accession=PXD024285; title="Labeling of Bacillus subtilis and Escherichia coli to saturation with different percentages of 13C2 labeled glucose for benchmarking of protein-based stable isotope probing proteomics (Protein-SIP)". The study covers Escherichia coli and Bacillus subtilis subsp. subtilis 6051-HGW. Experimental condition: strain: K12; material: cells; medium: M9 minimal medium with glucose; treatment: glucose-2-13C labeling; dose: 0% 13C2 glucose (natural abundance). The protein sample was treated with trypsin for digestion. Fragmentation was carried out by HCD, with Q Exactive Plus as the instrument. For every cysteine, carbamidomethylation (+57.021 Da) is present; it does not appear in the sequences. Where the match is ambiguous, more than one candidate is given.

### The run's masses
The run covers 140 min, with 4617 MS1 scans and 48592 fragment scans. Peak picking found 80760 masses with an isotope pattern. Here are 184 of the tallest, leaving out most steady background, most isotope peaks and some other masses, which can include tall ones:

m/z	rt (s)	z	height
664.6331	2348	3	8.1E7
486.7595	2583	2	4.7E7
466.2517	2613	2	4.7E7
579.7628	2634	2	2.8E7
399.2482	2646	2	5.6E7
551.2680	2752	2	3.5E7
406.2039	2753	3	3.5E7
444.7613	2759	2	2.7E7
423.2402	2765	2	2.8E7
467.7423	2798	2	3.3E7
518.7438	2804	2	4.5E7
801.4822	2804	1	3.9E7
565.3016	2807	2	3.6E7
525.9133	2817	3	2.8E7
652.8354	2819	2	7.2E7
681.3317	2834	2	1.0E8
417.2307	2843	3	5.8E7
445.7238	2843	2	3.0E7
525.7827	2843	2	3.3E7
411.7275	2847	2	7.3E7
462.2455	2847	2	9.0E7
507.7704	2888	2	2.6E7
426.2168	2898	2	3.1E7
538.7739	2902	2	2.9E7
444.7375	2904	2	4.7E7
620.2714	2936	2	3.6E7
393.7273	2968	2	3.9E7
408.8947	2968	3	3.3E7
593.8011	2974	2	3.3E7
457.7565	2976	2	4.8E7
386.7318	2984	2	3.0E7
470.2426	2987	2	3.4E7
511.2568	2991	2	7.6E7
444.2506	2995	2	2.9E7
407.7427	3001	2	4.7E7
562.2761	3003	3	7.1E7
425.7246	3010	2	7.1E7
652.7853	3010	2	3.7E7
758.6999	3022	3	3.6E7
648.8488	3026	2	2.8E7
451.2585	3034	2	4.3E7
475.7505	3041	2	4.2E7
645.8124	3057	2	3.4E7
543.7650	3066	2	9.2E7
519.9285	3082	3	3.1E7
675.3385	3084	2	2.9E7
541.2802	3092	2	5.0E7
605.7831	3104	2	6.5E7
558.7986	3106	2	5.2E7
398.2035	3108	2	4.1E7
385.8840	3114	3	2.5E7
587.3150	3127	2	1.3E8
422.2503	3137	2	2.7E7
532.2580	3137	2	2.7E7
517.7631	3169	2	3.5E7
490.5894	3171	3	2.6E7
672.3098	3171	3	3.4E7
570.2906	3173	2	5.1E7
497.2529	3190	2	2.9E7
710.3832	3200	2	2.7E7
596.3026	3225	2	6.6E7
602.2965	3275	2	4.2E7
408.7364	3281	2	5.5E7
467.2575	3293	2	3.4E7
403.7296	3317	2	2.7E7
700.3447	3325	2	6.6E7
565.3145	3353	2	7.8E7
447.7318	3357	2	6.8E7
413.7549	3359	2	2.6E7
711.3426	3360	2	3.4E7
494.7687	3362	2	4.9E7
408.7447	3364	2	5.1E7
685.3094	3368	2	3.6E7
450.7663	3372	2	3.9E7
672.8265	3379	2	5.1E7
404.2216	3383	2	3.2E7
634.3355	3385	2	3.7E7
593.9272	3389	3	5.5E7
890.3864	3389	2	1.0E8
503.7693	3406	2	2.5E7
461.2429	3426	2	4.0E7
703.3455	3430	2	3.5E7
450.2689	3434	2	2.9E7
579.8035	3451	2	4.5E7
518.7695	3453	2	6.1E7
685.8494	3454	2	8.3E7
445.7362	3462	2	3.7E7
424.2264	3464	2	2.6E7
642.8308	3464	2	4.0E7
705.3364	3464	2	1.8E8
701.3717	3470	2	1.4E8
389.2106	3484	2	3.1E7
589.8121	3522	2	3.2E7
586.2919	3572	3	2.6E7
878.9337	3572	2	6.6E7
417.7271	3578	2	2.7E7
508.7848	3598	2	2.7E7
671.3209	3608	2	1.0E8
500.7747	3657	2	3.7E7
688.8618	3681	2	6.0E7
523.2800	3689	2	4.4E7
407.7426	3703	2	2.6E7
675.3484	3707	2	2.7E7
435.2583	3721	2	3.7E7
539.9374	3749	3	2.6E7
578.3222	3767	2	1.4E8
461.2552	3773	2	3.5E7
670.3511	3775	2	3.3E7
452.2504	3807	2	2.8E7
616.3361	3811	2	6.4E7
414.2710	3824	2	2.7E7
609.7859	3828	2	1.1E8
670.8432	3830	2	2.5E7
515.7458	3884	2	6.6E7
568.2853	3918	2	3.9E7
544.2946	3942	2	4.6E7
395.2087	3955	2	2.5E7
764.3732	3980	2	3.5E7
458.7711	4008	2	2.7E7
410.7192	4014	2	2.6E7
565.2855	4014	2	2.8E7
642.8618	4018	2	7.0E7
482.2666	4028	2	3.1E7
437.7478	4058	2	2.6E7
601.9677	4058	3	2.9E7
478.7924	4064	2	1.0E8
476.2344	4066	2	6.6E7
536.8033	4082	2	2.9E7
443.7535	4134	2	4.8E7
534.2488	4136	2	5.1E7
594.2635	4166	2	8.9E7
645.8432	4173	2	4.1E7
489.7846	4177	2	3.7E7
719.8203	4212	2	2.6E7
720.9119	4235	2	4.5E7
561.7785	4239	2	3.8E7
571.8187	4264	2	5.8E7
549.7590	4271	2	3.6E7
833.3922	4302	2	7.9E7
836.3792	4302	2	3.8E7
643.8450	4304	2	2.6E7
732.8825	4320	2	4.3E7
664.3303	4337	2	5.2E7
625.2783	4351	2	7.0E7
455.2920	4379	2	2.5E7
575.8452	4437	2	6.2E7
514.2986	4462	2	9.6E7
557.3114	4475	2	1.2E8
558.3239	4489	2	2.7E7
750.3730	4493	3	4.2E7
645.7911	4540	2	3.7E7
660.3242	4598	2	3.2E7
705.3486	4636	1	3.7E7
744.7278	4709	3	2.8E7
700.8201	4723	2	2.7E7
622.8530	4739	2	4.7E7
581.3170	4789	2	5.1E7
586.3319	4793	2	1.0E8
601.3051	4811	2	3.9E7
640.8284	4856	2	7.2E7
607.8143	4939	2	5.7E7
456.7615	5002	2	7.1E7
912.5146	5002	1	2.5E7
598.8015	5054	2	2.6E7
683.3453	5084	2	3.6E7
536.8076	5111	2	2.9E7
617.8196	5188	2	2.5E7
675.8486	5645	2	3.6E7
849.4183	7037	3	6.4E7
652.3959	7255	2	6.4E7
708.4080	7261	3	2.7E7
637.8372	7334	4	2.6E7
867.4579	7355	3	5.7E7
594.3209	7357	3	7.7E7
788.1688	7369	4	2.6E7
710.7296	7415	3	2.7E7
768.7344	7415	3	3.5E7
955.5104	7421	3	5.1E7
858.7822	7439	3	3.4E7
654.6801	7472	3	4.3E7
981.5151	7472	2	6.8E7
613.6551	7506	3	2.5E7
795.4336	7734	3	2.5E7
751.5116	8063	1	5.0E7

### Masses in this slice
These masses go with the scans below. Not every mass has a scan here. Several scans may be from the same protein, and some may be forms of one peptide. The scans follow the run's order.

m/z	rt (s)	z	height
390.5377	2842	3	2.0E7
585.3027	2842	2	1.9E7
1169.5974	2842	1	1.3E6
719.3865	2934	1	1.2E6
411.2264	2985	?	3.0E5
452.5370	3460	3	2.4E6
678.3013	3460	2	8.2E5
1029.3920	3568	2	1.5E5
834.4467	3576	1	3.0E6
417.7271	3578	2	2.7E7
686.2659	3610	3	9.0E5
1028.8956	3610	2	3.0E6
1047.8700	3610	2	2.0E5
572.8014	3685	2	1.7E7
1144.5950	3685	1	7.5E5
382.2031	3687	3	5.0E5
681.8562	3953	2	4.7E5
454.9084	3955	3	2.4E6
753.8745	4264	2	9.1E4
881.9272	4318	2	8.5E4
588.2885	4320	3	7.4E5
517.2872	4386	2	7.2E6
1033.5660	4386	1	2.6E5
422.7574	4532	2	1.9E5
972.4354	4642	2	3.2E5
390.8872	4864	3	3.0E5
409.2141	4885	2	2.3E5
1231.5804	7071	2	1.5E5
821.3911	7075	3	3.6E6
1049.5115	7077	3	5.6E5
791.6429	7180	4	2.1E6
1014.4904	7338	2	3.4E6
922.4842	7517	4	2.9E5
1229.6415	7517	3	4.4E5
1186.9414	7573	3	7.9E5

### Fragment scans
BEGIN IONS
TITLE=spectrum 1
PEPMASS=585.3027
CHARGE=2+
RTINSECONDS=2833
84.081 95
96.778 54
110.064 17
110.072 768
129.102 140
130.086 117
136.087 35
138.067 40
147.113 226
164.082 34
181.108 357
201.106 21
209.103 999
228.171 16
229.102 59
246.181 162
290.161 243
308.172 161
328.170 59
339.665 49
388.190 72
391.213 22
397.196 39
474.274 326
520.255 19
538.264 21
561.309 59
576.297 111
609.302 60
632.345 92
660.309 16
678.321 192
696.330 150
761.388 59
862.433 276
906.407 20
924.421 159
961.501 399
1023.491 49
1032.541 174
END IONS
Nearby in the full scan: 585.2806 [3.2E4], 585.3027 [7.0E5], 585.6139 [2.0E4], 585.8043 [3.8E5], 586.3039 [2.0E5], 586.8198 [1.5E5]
Call: HAVTEASPMVK
Probability correct: 99%
From: Small ribosomal subunit protein bS6 (rpsF, P0A4D1)
Peak annotations:
84.081 imm. K-NH3
110.072 imm. H
129.102 y1-H2O
130.086 y1-NH3
147.113 y1
181.108 a2
201.106 PM-CO internal
209.103 b2
228.171 y2-H2O
229.102 PM internal
246.181 y2
290.161 b3-H2O
308.172 b3
328.170 PMV internal
339.665 b7-H2O^2
388.190 b8-H2O^2
391.213 b4-H2O
397.196 b8^2
474.274 y4
520.255 b5-H2O
538.264 b5
561.309 y5
576.297 parent-H2O^2
609.302 b6
632.345 y6
678.321 b7-H2O
696.330 b7
761.388 y7
862.433 y8
906.407 b9-H2O
924.421 b9
961.501 y9
1023.491 b10
1032.541 y10

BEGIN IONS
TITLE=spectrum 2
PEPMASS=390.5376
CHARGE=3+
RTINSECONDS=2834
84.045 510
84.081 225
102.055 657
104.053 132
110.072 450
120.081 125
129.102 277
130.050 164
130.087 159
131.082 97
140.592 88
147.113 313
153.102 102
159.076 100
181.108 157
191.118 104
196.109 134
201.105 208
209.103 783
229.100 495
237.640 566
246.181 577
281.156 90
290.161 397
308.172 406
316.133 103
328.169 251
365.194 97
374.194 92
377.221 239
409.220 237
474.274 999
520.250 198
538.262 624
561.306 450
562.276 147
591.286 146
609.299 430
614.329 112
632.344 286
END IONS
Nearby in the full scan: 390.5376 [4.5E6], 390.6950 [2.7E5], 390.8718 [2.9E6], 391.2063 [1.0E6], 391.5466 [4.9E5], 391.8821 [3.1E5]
The same neutral mass as scan 1, at another charge and at about the same time. Recurring here: scan 1's b3, b5, b6, y1, y2, y4, y5 and y6.
Call: HAVTEASPMVK
Probability correct: 99%
From: Small ribosomal subunit protein bS6 (rpsF, P0A4D1)
Peak annotations:
84.045 imm. E-H2O
84.081 imm. K-NH3
102.055 imm. E
104.053 imm. M
110.072 imm. H
129.102 y1-H2O
130.087 y1-NH3
131.082 AS-CO internal
147.113 y1
159.076 AS internal
181.108 a2
196.109 b4-H2O^2
201.105 PM-CO internal
209.103 b2
229.100 PM internal
237.640 y4^2
246.181 y2
281.156 y5^2
290.161 b3-H2O
308.172 b3
316.133 SPM internal
328.169 PMV internal
377.221 y3
409.220 b4
474.274 y4
520.250 b5-H2O
538.262 b5
561.306 y5
591.286 b6-H2O
609.299 b6
614.329 y6-H2O
632.344 y6

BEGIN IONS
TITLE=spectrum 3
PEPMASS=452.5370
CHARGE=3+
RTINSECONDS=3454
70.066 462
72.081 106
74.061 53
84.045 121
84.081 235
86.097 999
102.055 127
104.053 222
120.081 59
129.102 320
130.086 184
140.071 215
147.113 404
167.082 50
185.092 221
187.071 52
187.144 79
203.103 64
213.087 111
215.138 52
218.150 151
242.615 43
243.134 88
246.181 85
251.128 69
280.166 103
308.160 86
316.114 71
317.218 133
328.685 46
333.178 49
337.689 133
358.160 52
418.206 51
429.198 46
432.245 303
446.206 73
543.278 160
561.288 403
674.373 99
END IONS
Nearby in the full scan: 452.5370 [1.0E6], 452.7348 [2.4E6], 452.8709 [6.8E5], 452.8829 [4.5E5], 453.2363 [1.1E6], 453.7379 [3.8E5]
Call: MKGEMPSDFDAK
Probability correct: 90%
From: Transketolase 1 (tktA, P27302)
Peak annotations:
70.066 imm. P
74.061 y1^2
84.045 imm. E-H2O
84.081 imm. K-NH3
102.055 imm. E
104.053 imm. M
120.081 imm. F
129.102 y1-H2O
130.086 y1-NH3
147.113 y1
218.150 y2
333.178 y3
446.206 b4
Probable co-eluting peptide: ETLEDAVK, 2+, precursor 452.73. Ions: y2 246.181, y3 317.218, y4 432.245, y5 561.288, y6 674.373

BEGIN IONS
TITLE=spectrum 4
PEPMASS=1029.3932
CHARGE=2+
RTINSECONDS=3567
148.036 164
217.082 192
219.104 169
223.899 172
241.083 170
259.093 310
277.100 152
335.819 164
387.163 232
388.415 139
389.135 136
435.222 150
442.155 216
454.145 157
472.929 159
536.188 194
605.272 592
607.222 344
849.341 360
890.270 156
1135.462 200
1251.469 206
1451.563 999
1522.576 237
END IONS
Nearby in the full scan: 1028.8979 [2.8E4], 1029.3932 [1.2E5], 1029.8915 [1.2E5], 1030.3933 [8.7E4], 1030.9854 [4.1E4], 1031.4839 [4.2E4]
Call: RDDFAN(+0.98)ETADDAEAGDSEE
Probability correct: 80%
From: Small ribosomal subunit protein bS6 (rpsF, P0A4D1), if the peptide is right
Peak annotations:
217.082 SE internal
259.093 y2-H2O
277.100 y2
387.163 b3
536.188 y5
605.272 b5
607.222 y6
849.341 b7
1251.469 b11
1451.563 b13
1522.576 b14

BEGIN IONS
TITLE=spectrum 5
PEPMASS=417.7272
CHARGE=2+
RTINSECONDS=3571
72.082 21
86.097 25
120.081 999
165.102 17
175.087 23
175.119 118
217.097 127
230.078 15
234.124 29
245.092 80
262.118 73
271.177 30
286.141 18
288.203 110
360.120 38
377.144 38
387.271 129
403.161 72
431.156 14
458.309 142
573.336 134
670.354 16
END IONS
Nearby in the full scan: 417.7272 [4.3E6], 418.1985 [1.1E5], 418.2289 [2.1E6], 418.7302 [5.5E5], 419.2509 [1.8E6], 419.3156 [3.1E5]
Call: FNDAVIR
Probability correct: 99%
From: Small ribosomal subunit protein bS6 (rpsF, P0A4D1)
Peak annotations:
72.082 imm. V
86.097 imm. L/I
120.081 imm. F
175.119 y1
230.078 ND internal
234.124 a2
245.092 b2-NH3
262.118 b2
271.177 y2-NH3
286.141 DAV internal
288.203 y2
360.120 b3-NH3
377.144 b3
387.271 y3
431.156 b4-NH3
458.309 y4
573.336 y5
670.354 y6-NH3

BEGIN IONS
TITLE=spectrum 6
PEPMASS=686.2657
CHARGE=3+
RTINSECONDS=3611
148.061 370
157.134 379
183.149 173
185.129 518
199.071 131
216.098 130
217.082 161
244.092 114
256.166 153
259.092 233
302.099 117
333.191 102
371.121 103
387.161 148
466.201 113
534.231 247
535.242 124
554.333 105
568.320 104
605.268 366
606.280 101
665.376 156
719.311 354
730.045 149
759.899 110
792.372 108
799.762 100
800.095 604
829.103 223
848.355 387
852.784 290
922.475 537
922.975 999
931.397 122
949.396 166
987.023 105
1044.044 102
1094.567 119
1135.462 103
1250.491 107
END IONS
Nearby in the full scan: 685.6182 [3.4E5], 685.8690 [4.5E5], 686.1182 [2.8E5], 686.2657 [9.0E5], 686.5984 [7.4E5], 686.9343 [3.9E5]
Call: RDDFANETADDAEAGDSEE
Probability correct: 99%
From: Small ribosomal subunit protein bS6 (rpsF, P0A4D1)
Peak annotations:
148.061 y1
244.092 AGD internal
259.092 y2-H2O
302.099 ADD internal
387.161 b3
466.201 b8-H2O^2
534.231 b4
605.268 b5
719.311 b6
848.355 b7
931.397 b8-H2O
949.396 b8
1135.462 b10
1250.491 b11
Probable co-eluting peptide: LAASPLTNKPQTPSRPASEQPPAQPR, 4+, precursor 685.62. Ions: b2 185.129, b3 256.166, y5 568.320, y6 665.376, y8 922.475

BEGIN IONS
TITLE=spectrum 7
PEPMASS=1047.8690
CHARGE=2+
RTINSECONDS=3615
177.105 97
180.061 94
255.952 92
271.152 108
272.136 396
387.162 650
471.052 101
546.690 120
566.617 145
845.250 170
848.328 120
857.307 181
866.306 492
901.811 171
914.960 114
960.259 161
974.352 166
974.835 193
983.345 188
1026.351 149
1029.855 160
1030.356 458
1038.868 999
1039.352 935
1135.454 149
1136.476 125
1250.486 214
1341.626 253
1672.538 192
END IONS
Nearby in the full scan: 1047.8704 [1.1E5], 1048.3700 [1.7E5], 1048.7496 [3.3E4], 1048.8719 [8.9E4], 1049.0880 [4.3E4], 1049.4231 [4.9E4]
Call: RDDFANETADDAEAGDSEE + a calcium ion in place of two protons (+37.947 Da) (site open)
Probability correct: 40%
From: Small ribosomal subunit protein bS6 (rpsF, P0A4D1), if the peptide is right
Peak annotations:
272.136 b2
387.162 b3
845.250 y8
857.307 b16-H2O^2
866.306 b16^2
960.259 y9
974.352 b18^2
1038.868 parent-H2O^2
1039.352 parent-NH3^2
1135.454 b10
1250.486 b11

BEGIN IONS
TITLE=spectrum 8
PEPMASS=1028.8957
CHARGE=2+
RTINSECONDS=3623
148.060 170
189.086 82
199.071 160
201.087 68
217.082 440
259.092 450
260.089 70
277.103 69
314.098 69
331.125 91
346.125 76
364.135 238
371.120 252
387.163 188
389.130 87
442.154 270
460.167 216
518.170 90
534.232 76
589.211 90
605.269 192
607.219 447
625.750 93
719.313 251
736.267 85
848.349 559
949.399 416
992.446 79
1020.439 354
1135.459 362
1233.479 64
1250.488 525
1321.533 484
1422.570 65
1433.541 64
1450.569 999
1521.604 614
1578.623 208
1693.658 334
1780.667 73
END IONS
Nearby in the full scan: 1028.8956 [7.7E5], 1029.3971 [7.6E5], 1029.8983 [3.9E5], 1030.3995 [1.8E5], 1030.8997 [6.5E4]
The same neutral mass as scan 6, in a different charge state and at about the same time. Shared peaks include scan 6's b4, b5, b6, b7, b8, b10, b11 and y1.
Call: RDDFANETADDAEAGDSEE
Probability correct: 99%
From: Small ribosomal subunit protein bS6 (rpsF, P0A4D1)
Peak annotations:
148.060 y1
189.086 SE-CO internal
199.071 SE-H2O internal
201.087 AE internal
217.082 SE internal
259.092 y2-H2O
260.089 GDS internal
277.103 y2
331.125 AGDS internal
346.125 y3-H2O
364.135 y3
387.163 b3
389.130 GDSE internal
518.170 y5-H2O
534.232 b4
589.211 y6-H2O
605.269 b5
607.219 y6
625.750 b11^2
719.313 b6
736.267 y7
848.349 b7
949.399 b8
992.446 a9
1020.439 b9
1135.459 b10
1233.479 b11-NH3
1250.488 b11
1321.533 b12
1422.570 a13
1433.541 b13-NH3
1450.569 b13
1521.604 b14
1578.623 b15
1693.658 b16
1780.667 b17

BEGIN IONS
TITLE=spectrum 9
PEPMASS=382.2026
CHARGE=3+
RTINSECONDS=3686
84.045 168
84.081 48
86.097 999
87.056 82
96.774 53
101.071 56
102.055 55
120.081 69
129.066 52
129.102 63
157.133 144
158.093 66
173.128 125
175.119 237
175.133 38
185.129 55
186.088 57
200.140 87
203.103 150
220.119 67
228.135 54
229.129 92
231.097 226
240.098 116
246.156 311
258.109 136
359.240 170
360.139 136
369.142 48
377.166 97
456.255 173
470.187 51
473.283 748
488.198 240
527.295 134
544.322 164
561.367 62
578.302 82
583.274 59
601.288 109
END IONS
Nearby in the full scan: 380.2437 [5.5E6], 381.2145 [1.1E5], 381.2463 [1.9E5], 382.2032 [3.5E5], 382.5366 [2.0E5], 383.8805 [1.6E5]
Call: TEEQLANIAR
Probability correct: 99%
From: Transketolase 1 (tktA, P27302)
Peak annotations:
84.045 imm. E-H2O
86.097 imm. L/I
87.056 imm. N
101.071 imm. Q
102.055 imm. E
157.133 LA-CO internal
158.093 y1-NH3
175.119 y1
185.129 LA internal
186.088 AN internal
200.140 NI-CO internal
203.103 a2
228.135 NI internal
229.129 y2-NH3
231.097 b2
240.098 EQ-H2O internal
246.156 y2
258.109 EQ internal
359.240 y3
360.139 b3
456.255 y4-NH3
470.187 b4-H2O
473.283 y4
488.198 b4
527.295 y5-NH3
544.322 y5
583.274 b5-H2O
601.288 b5

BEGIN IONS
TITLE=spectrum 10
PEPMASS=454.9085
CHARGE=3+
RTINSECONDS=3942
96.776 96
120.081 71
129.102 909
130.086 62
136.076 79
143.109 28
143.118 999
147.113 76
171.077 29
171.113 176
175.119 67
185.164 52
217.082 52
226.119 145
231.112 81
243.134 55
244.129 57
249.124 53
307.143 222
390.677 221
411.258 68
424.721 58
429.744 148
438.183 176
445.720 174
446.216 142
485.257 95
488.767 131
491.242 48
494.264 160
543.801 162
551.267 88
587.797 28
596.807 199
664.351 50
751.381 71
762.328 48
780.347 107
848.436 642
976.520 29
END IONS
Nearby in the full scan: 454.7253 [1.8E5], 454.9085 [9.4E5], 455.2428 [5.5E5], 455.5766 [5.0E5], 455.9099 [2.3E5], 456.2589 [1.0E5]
Call: AVTDKPSLLMCK
Probability correct: 99%
From: Transketolase 1 (tktA, P27302)
Peak annotations:
129.102 y1-H2O
130.086 y1-NH3
143.118 a2
147.113 y1
171.113 b2
217.082 TD internal
244.129 DK internal
307.143 y2
411.258 PSLL internal
424.721 y7^2
438.183 y3
488.767 y8^2
551.267 y4
587.797 y10-H2O^2
596.807 y10^2
664.351 y5
751.381 y6
848.436 y7
976.520 y8

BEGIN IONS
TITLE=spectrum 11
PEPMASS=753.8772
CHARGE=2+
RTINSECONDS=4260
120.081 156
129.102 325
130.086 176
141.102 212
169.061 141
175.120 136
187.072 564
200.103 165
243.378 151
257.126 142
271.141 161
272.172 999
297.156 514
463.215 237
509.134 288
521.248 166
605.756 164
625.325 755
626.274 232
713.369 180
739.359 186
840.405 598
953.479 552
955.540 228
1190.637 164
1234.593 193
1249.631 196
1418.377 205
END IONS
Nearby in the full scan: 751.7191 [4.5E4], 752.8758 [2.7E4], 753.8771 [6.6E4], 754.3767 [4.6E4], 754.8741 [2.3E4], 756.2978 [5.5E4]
Call: EGAPAQITLYSDNK
Probability correct: 99%
From: Uncharacterized protein YdhJ (ydhJ, P76185)
Peak annotations:
129.102 y1-H2O
130.086 y1-NH3
169.061 b2-H2O
187.072 b2
200.103 AQ internal
297.156 PAQ internal
463.215 y4
625.325 y11^2
626.274 y5
739.359 y6
840.405 y7
953.479 y8
1249.631 y11

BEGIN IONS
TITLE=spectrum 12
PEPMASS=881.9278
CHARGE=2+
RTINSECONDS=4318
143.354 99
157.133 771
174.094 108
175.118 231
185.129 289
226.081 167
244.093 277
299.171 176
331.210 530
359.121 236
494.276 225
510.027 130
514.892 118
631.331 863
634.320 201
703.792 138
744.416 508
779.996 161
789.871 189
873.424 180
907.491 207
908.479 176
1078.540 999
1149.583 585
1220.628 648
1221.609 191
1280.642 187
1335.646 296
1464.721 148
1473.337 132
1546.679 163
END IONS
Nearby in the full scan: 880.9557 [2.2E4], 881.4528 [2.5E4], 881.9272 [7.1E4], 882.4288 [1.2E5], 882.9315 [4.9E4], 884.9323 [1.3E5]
Call: AINEDAAGNYIHYGVR
Probability correct: 99%
From: Transketolase 1 (tktA, P27302)
Peak annotations:
157.133 a2
175.118 y1
185.129 b2
226.081 NE-H2O internal
244.093 NE internal
299.171 b3
331.210 y3
359.121 NED internal
494.276 y4
631.331 y5
744.416 y6
789.871 y14^2
873.424 parent-NH3^2
907.491 y7
1078.540 y9
1149.583 y10
1220.628 y11
1335.646 y12

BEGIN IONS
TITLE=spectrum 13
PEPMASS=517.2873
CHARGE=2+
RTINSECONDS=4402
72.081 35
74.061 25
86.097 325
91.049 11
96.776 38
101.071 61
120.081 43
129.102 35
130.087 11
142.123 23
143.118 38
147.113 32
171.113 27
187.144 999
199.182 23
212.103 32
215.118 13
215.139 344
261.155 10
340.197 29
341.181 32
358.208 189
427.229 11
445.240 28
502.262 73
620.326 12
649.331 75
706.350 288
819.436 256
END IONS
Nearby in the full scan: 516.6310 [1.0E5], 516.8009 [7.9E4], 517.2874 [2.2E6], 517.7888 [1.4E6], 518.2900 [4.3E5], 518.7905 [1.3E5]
Call: TIIGFGSPNK
Probability correct: 99%
From: Transketolase 1 (tktA, P27302)
Peak annotations:
74.061 a1
86.097 imm. L/I
120.081 imm. F
129.102 y1-H2O
130.087 y1-NH3
143.118 IG-CO internal
147.113 y1
171.113 IG internal
187.144 a2
212.103 PN internal
215.139 b2
261.155 y2
340.197 y3-H2O
341.181 y3-NH3
358.208 y3
427.229 y4-H2O
445.240 y4
502.262 y5
649.331 y6
706.350 y7
819.436 y8

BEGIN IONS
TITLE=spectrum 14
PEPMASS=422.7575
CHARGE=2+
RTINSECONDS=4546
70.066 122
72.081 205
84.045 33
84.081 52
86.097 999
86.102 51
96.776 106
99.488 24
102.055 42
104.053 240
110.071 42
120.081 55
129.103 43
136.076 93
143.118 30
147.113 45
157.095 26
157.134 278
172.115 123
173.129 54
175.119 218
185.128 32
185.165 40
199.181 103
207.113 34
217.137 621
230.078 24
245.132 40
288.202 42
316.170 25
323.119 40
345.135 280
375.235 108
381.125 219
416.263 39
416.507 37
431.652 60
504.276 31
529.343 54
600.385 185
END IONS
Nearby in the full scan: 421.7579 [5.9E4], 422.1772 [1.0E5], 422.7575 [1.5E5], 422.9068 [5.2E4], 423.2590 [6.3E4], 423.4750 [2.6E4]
Call: MIALIQR
Probability correct: 90%
From: D-aminoacyl-tRNA deacylase (dtd, P0A6M6) (or a close relative)
Peak annotations:
84.045 imm. Q-NH3
86.097 imm. L/I
104.053 imm. M
157.134 IA-CO internal
175.119 y1
185.128 IA internal
217.137 a2
245.132 b2
316.170 b3
416.263 y3
529.343 y4
600.385 y5

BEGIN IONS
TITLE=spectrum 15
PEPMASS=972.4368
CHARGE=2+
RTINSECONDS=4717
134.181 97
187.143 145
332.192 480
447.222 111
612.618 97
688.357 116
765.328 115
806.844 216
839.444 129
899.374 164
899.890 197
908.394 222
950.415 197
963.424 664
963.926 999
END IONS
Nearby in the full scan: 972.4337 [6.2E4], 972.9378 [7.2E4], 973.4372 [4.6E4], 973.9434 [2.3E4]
Call: none found

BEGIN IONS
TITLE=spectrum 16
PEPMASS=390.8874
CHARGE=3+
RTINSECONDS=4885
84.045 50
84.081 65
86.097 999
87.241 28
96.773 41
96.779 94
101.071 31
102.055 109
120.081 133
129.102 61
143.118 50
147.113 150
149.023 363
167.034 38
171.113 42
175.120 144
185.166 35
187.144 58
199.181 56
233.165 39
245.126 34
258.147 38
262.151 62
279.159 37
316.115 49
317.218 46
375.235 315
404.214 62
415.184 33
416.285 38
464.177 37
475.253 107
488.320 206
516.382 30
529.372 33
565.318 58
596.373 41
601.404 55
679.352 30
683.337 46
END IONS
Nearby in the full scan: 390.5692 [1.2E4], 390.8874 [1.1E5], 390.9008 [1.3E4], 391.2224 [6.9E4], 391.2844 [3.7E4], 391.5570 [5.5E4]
Call: QDGPTALILSR
Probability correct: 99%
From: Transketolase 1 (tktA, P27302)
Peak annotations:
84.045 imm. Q-NH3
86.097 imm. L/I
101.071 a1
175.120 y1
245.126 y2-NH3
262.151 y2
375.235 y3
488.320 y4
601.404 y5
683.337 b7

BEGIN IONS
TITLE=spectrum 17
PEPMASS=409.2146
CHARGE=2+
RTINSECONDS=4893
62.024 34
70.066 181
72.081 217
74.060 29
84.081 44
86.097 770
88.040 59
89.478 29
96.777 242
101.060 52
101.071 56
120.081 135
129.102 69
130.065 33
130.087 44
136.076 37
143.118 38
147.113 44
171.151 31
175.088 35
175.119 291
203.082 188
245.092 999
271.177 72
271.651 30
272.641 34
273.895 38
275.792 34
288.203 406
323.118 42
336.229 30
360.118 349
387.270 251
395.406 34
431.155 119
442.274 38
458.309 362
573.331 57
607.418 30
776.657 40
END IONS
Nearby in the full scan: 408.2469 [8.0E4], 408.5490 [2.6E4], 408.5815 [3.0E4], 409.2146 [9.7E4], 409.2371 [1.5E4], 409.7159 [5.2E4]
Compared with scan 5, the neutral mass is about 17.03 Da lighter. The peaks in common include scan 5's y1, y2, y3, y4 and y5. Shifted by that mass: that scan's b2 to 245.092, b3 to 360.118.
Call: FN(-17.03)DAVIR
Probability correct: 70%
From: Small ribosomal subunit protein bS6 (rpsF, P0A4D1), if the peptide is right
Peak annotations:
72.081 imm. V
86.097 imm. L/I
88.040 imm. D
120.081 imm. F
175.119 y1
245.092 b2
271.177 y2-NH3
288.203 y2
360.118 b3
387.270 y3
431.155 b4
458.309 y4
573.331 y5

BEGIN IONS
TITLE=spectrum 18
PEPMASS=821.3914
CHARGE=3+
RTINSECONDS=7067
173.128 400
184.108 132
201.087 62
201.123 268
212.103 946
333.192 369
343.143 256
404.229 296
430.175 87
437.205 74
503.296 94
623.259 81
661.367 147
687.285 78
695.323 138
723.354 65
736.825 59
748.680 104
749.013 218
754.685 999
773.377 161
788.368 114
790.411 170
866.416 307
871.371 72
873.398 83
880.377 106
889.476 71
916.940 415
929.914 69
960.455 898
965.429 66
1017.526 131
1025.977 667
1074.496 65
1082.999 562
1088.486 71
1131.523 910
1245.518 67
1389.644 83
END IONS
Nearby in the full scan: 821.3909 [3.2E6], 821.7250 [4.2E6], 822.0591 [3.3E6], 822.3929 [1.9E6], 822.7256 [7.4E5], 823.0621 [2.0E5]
Call: VTPNMSTWRPCDQVESAVAWK
Probability correct: 99%
From: Transketolase 1 (tktA, P27302)
Peak annotations:
173.128 a2
184.108 PN-CO internal
201.123 b2
212.103 PN internal
333.192 y2
343.143 PNM internal
404.229 y3
430.175 PNMS internal
503.296 y4
661.367 y6
695.323 y12^2
754.685 y19^3
773.377 y13^2
788.368 y20^3
790.411 y7
866.416 y14^2
889.476 y8
916.940 y15^2
960.455 y16^2
1017.526 y9
1025.977 y17^2
1082.999 y18^2
1131.523 y19^2
1389.644 y12

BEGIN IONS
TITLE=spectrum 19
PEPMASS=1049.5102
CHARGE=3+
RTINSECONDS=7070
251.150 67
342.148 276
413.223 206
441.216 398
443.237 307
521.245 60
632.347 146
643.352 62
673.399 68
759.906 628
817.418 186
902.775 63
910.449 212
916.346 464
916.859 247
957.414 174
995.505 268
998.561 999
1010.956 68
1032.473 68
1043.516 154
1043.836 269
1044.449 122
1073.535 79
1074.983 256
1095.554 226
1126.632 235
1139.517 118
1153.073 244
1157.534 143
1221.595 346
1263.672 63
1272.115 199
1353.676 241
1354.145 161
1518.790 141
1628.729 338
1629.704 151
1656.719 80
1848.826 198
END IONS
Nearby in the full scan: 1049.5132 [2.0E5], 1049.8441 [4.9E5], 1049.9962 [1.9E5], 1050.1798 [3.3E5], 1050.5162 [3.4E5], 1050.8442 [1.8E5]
Call: (-17.03)-QVMVYTHDSIGLGEDGPTHQPVEQVASLR
Probability correct: 99%
From: Transketolase 1 (tktA, P27302)
Peak annotations:
342.148 b3
413.223 a4
441.216 b4
632.347 y11^2
673.399 y6
759.906 y14^2
817.418 y15^2
910.449 y17^2
957.414 b8
995.505 y19^2
998.561 y9
1010.956 b19^2
1043.516 parent-H2O^3
1043.836 parent-NH3^3
1044.449 b9
1074.983 b20^2
1095.554 y21^2
1126.632 y10
1139.517 b10-H2O
1153.073 y22^2
1157.534 b10
1221.595 y23^2
1263.672 y11
1272.115 y24^2
1353.676 y25^2
1518.790 y14
1628.729 b15

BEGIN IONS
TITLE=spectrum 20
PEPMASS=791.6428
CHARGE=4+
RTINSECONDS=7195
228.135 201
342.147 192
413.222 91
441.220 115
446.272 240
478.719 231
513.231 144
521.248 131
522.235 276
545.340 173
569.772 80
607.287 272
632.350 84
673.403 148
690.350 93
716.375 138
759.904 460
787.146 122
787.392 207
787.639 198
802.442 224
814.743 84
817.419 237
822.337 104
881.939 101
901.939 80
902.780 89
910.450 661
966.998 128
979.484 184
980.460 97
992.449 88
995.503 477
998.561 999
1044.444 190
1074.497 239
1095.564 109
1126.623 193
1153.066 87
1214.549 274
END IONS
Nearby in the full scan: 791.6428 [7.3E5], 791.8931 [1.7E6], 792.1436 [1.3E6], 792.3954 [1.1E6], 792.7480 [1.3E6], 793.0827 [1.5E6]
Against scan 19, this peptide measures about 17.03 Da heavier. The peaks in common include that scan's y10, y11^2, y14^2, y15^2, y17^2, y19^2, y21^2 and y22^2.
Call: QVMVYTHDSIGLGEDGPTHQPVEQVASLR
Probability correct: 99%
From: Transketolase 1 (tktA, P27302)
Peak annotations:
228.135 b2
342.147 b3-NH3
441.220 b4-NH3
446.272 y4
478.719 b8-H2O^2
522.235 b9-H2O^2
545.340 y5
607.287 b11-H2O^2
632.350 y11^2
673.403 y6
759.904 y14^2
787.146 parent-H2O^4
787.392 parent-NH3^4
787.639 parent-NH3^4 isotope
802.442 y7
814.743 y23^3
817.419 y15^2
881.939 y16^2
901.939 y17-NH3^2
902.780 y25^3
910.450 y17^2
966.998 y18^2
979.484 y27^3
995.503 y19^2
998.561 y9
1044.444 b9-NH3
1074.497 b20-H2O^2
1095.564 y21^2
1126.623 y10
1153.066 y22^2
1214.549 b11-NH3

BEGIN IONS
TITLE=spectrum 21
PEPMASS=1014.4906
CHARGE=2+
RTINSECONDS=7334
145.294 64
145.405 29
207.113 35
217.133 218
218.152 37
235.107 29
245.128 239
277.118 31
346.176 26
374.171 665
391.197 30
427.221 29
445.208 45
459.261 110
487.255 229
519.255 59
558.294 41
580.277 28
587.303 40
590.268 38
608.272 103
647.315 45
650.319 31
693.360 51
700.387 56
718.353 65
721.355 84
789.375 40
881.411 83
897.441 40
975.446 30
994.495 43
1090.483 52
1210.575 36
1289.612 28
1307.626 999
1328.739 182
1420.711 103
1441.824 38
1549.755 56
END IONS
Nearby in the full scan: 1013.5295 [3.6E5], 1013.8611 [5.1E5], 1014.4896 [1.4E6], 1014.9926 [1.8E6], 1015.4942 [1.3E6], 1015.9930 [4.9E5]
Call: YAPFEIPSEIYAQWDAK
Probability correct: 99%
From: Transketolase 1 (tktA, P27302)
Peak annotations:
207.113 a2
217.133 PF-CO internal
218.152 y2
235.107 b2
245.128 PF internal
277.118 FE internal
374.171 PFE internal
427.221 EIPS internal
445.208 APFE internal
487.255 PFEI internal
519.255 y4
580.277 a5
608.272 b5
647.315 y5
693.360 a6
718.353 y6
721.355 b6
881.411 y7
897.441 y15^2
994.495 y8
1210.575 y10
1289.612 y11-H2O
1307.626 y11
1420.711 y12
1549.755 y13

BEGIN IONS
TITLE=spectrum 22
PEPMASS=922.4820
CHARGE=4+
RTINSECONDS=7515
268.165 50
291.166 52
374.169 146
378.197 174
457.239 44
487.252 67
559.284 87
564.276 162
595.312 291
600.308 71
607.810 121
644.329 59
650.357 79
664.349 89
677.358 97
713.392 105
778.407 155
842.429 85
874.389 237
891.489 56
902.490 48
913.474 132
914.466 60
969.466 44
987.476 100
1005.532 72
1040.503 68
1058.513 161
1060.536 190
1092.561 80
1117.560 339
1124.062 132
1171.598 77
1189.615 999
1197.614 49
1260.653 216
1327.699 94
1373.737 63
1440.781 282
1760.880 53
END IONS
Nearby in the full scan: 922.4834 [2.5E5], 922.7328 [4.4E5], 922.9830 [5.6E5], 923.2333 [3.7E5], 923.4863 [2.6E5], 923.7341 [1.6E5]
Call: KASQNAIEAFGPLLPEFLGGSADLAPSNLTLWSGSK
Probability correct: 99%
From: Transketolase 1 (tktA, P27302)
Peak annotations:
268.165 GPL internal
291.166 y3
374.169 PEF internal
378.197 y4
457.239 b9^2
487.252 LPEF internal
559.284 b11^2
564.276 y5
595.312 y11^2
600.308 b6
607.810 b12^2
664.349 b13^2
677.358 y6
713.392 b7
778.407 y7
842.429 b8
891.489 y8
913.474 b9
1005.532 y9
1060.536 b10
1092.561 y10
1117.560 b11
1124.062 y22^2
1171.598 y11-H2O
1189.615 y11
1260.653 y12
1327.699 b13
1373.737 y13
1440.781 b14
1760.880 y18

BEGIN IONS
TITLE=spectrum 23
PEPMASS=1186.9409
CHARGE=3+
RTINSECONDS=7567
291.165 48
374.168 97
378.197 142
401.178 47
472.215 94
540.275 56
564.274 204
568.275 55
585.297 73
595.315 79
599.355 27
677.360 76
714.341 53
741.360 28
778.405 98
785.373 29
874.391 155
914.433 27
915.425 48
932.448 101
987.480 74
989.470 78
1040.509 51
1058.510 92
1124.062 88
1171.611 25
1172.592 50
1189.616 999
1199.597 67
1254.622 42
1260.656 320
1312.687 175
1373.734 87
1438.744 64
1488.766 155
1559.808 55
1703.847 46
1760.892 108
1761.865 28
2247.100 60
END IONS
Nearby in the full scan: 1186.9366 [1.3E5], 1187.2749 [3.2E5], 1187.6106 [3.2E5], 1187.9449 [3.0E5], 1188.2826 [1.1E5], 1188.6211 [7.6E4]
Compared with scan 22, this peptide measures about 128.10 Da lighter. The peaks in common include that scan's y6, y7, y11, y11^2, y12, y13, y18 and y22^2. Moved by the same mass: scan 22's b6 to 472.215 (b5 here), b7 to 585.297 (b6 here), b8 to 714.341 (b7 here), b9 to 785.373 (b8 here), b10 to 932.448 (b9 here).
Call: ASQNAIEAFGPLLPEFLGGSADLAPSNLTLWSGSK
Probability correct: 99%
From: Transketolase 1 (tktA, P27302)
Peak annotations:
291.165 y3
374.168 PEF internal
378.197 y4
401.178 b4
472.215 b5
564.274 y5
568.275 b6-NH3
585.297 b6
595.315 y11^2
677.360 y6
714.341 b7
778.405 y7
785.373 b8
914.433 b9-H2O
915.425 b9-NH3
932.448 b9
989.470 b10
1124.062 y22^2
1171.611 y11-H2O
1172.592 y11-NH3
1189.616 y11
1199.597 b12
1260.656 y12
1312.687 b13
1373.734 y13
1488.766 y14
1559.808 y15
1703.847 y17
1760.892 y18
2247.100 y22

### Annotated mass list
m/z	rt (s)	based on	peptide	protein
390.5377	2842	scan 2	HAVTEASPMVK	rpsF
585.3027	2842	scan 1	HAVTEASPMVK	rpsF
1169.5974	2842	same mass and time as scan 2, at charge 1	HAVTEASPMVK	rpsF
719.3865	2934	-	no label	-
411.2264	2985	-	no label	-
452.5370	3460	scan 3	MKGEMPSDFDAK	tktA
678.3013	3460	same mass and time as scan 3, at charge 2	MKGEMPSDFDAK	tktA
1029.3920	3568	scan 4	RDDFAN(+0.98)ETADDAEAGDSEE (uncertain)	rpsF, if the peptide is right
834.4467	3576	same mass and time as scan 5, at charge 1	FNDAVIR	rpsF
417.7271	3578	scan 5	FNDAVIR	rpsF
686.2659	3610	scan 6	RDDFANETADDAEAGDSEE	rpsF
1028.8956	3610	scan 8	RDDFANETADDAEAGDSEE	rpsF
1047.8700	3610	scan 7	RDDFANETADDAEAGDSEE with a calcium ion in place of two protons (+37.947 Da); the site is not settled (only a guess)	rpsF, if the peptide is right
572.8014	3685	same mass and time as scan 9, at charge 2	TEEQLANIAR	tktA
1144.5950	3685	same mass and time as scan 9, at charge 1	TEEQLANIAR	tktA
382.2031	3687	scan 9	TEEQLANIAR	tktA
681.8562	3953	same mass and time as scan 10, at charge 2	AVTDKPSLLMCK	tktA
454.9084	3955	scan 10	AVTDKPSLLMCK	tktA
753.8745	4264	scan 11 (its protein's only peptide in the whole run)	EGAPAQITLYSDNK	ydhJ (rests on one peptide)
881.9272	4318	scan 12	AINEDAAGNYIHYGVR	tktA
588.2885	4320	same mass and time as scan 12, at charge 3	AINEDAAGNYIHYGVR	tktA
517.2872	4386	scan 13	TIIGFGSPNK	tktA
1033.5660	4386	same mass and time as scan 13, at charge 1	TIIGFGSPNK	tktA
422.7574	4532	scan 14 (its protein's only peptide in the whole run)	MIALIQR	dtd (or a close relative) (rests on one peptide)
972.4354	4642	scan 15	no label	-
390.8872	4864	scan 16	QDGPTALILSR	tktA
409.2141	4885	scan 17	FN(-17.03)DAVIR (uncertain)	rpsF, if the peptide is right
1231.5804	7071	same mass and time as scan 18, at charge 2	VTPNMSTWRPCDQVESAVAWK	tktA
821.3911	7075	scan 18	VTPNMSTWRPCDQVESAVAWK	tktA
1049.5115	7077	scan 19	(-17.03)-QVMVYTHDSIGLGEDGPTHQPVEQVASLR	tktA
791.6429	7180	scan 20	QVMVYTHDSIGLGEDGPTHQPVEQVASLR	tktA
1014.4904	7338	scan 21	YAPFEIPSEIYAQWDAK	tktA
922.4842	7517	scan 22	KASQNAIEAFGPLLPEFLGGSADLAPSNLTLWSGSK	tktA
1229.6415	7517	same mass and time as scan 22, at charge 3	KASQNAIEAFGPLLPEFLGGSADLAPSNLTLWSGSK	tktA
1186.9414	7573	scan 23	ASQNAIEAFGPLLPEFLGGSADLAPSNLTLWSGSK	tktA

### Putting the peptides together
- Scans 1, 2, 5, 6 and 8: 3 peptides of Small ribosomal subunit protein bS6 (rpsF, P0A4D1). These scans cover residues 80-86, 94-104 and 113-131 of its 131 residues. Scans 4, 7 and 17 may belong here too.
- Scans 3, 9, 10, 12, 13, 16, 18, 19, 20, 21, 22 and 23: 11 peptides of Transketolase 1 (tktA, P27302). These scans cover residues 233-254, 281-297, 329-340, 359-410, 455-504, 510-520 and 529-538 of its 663 residues.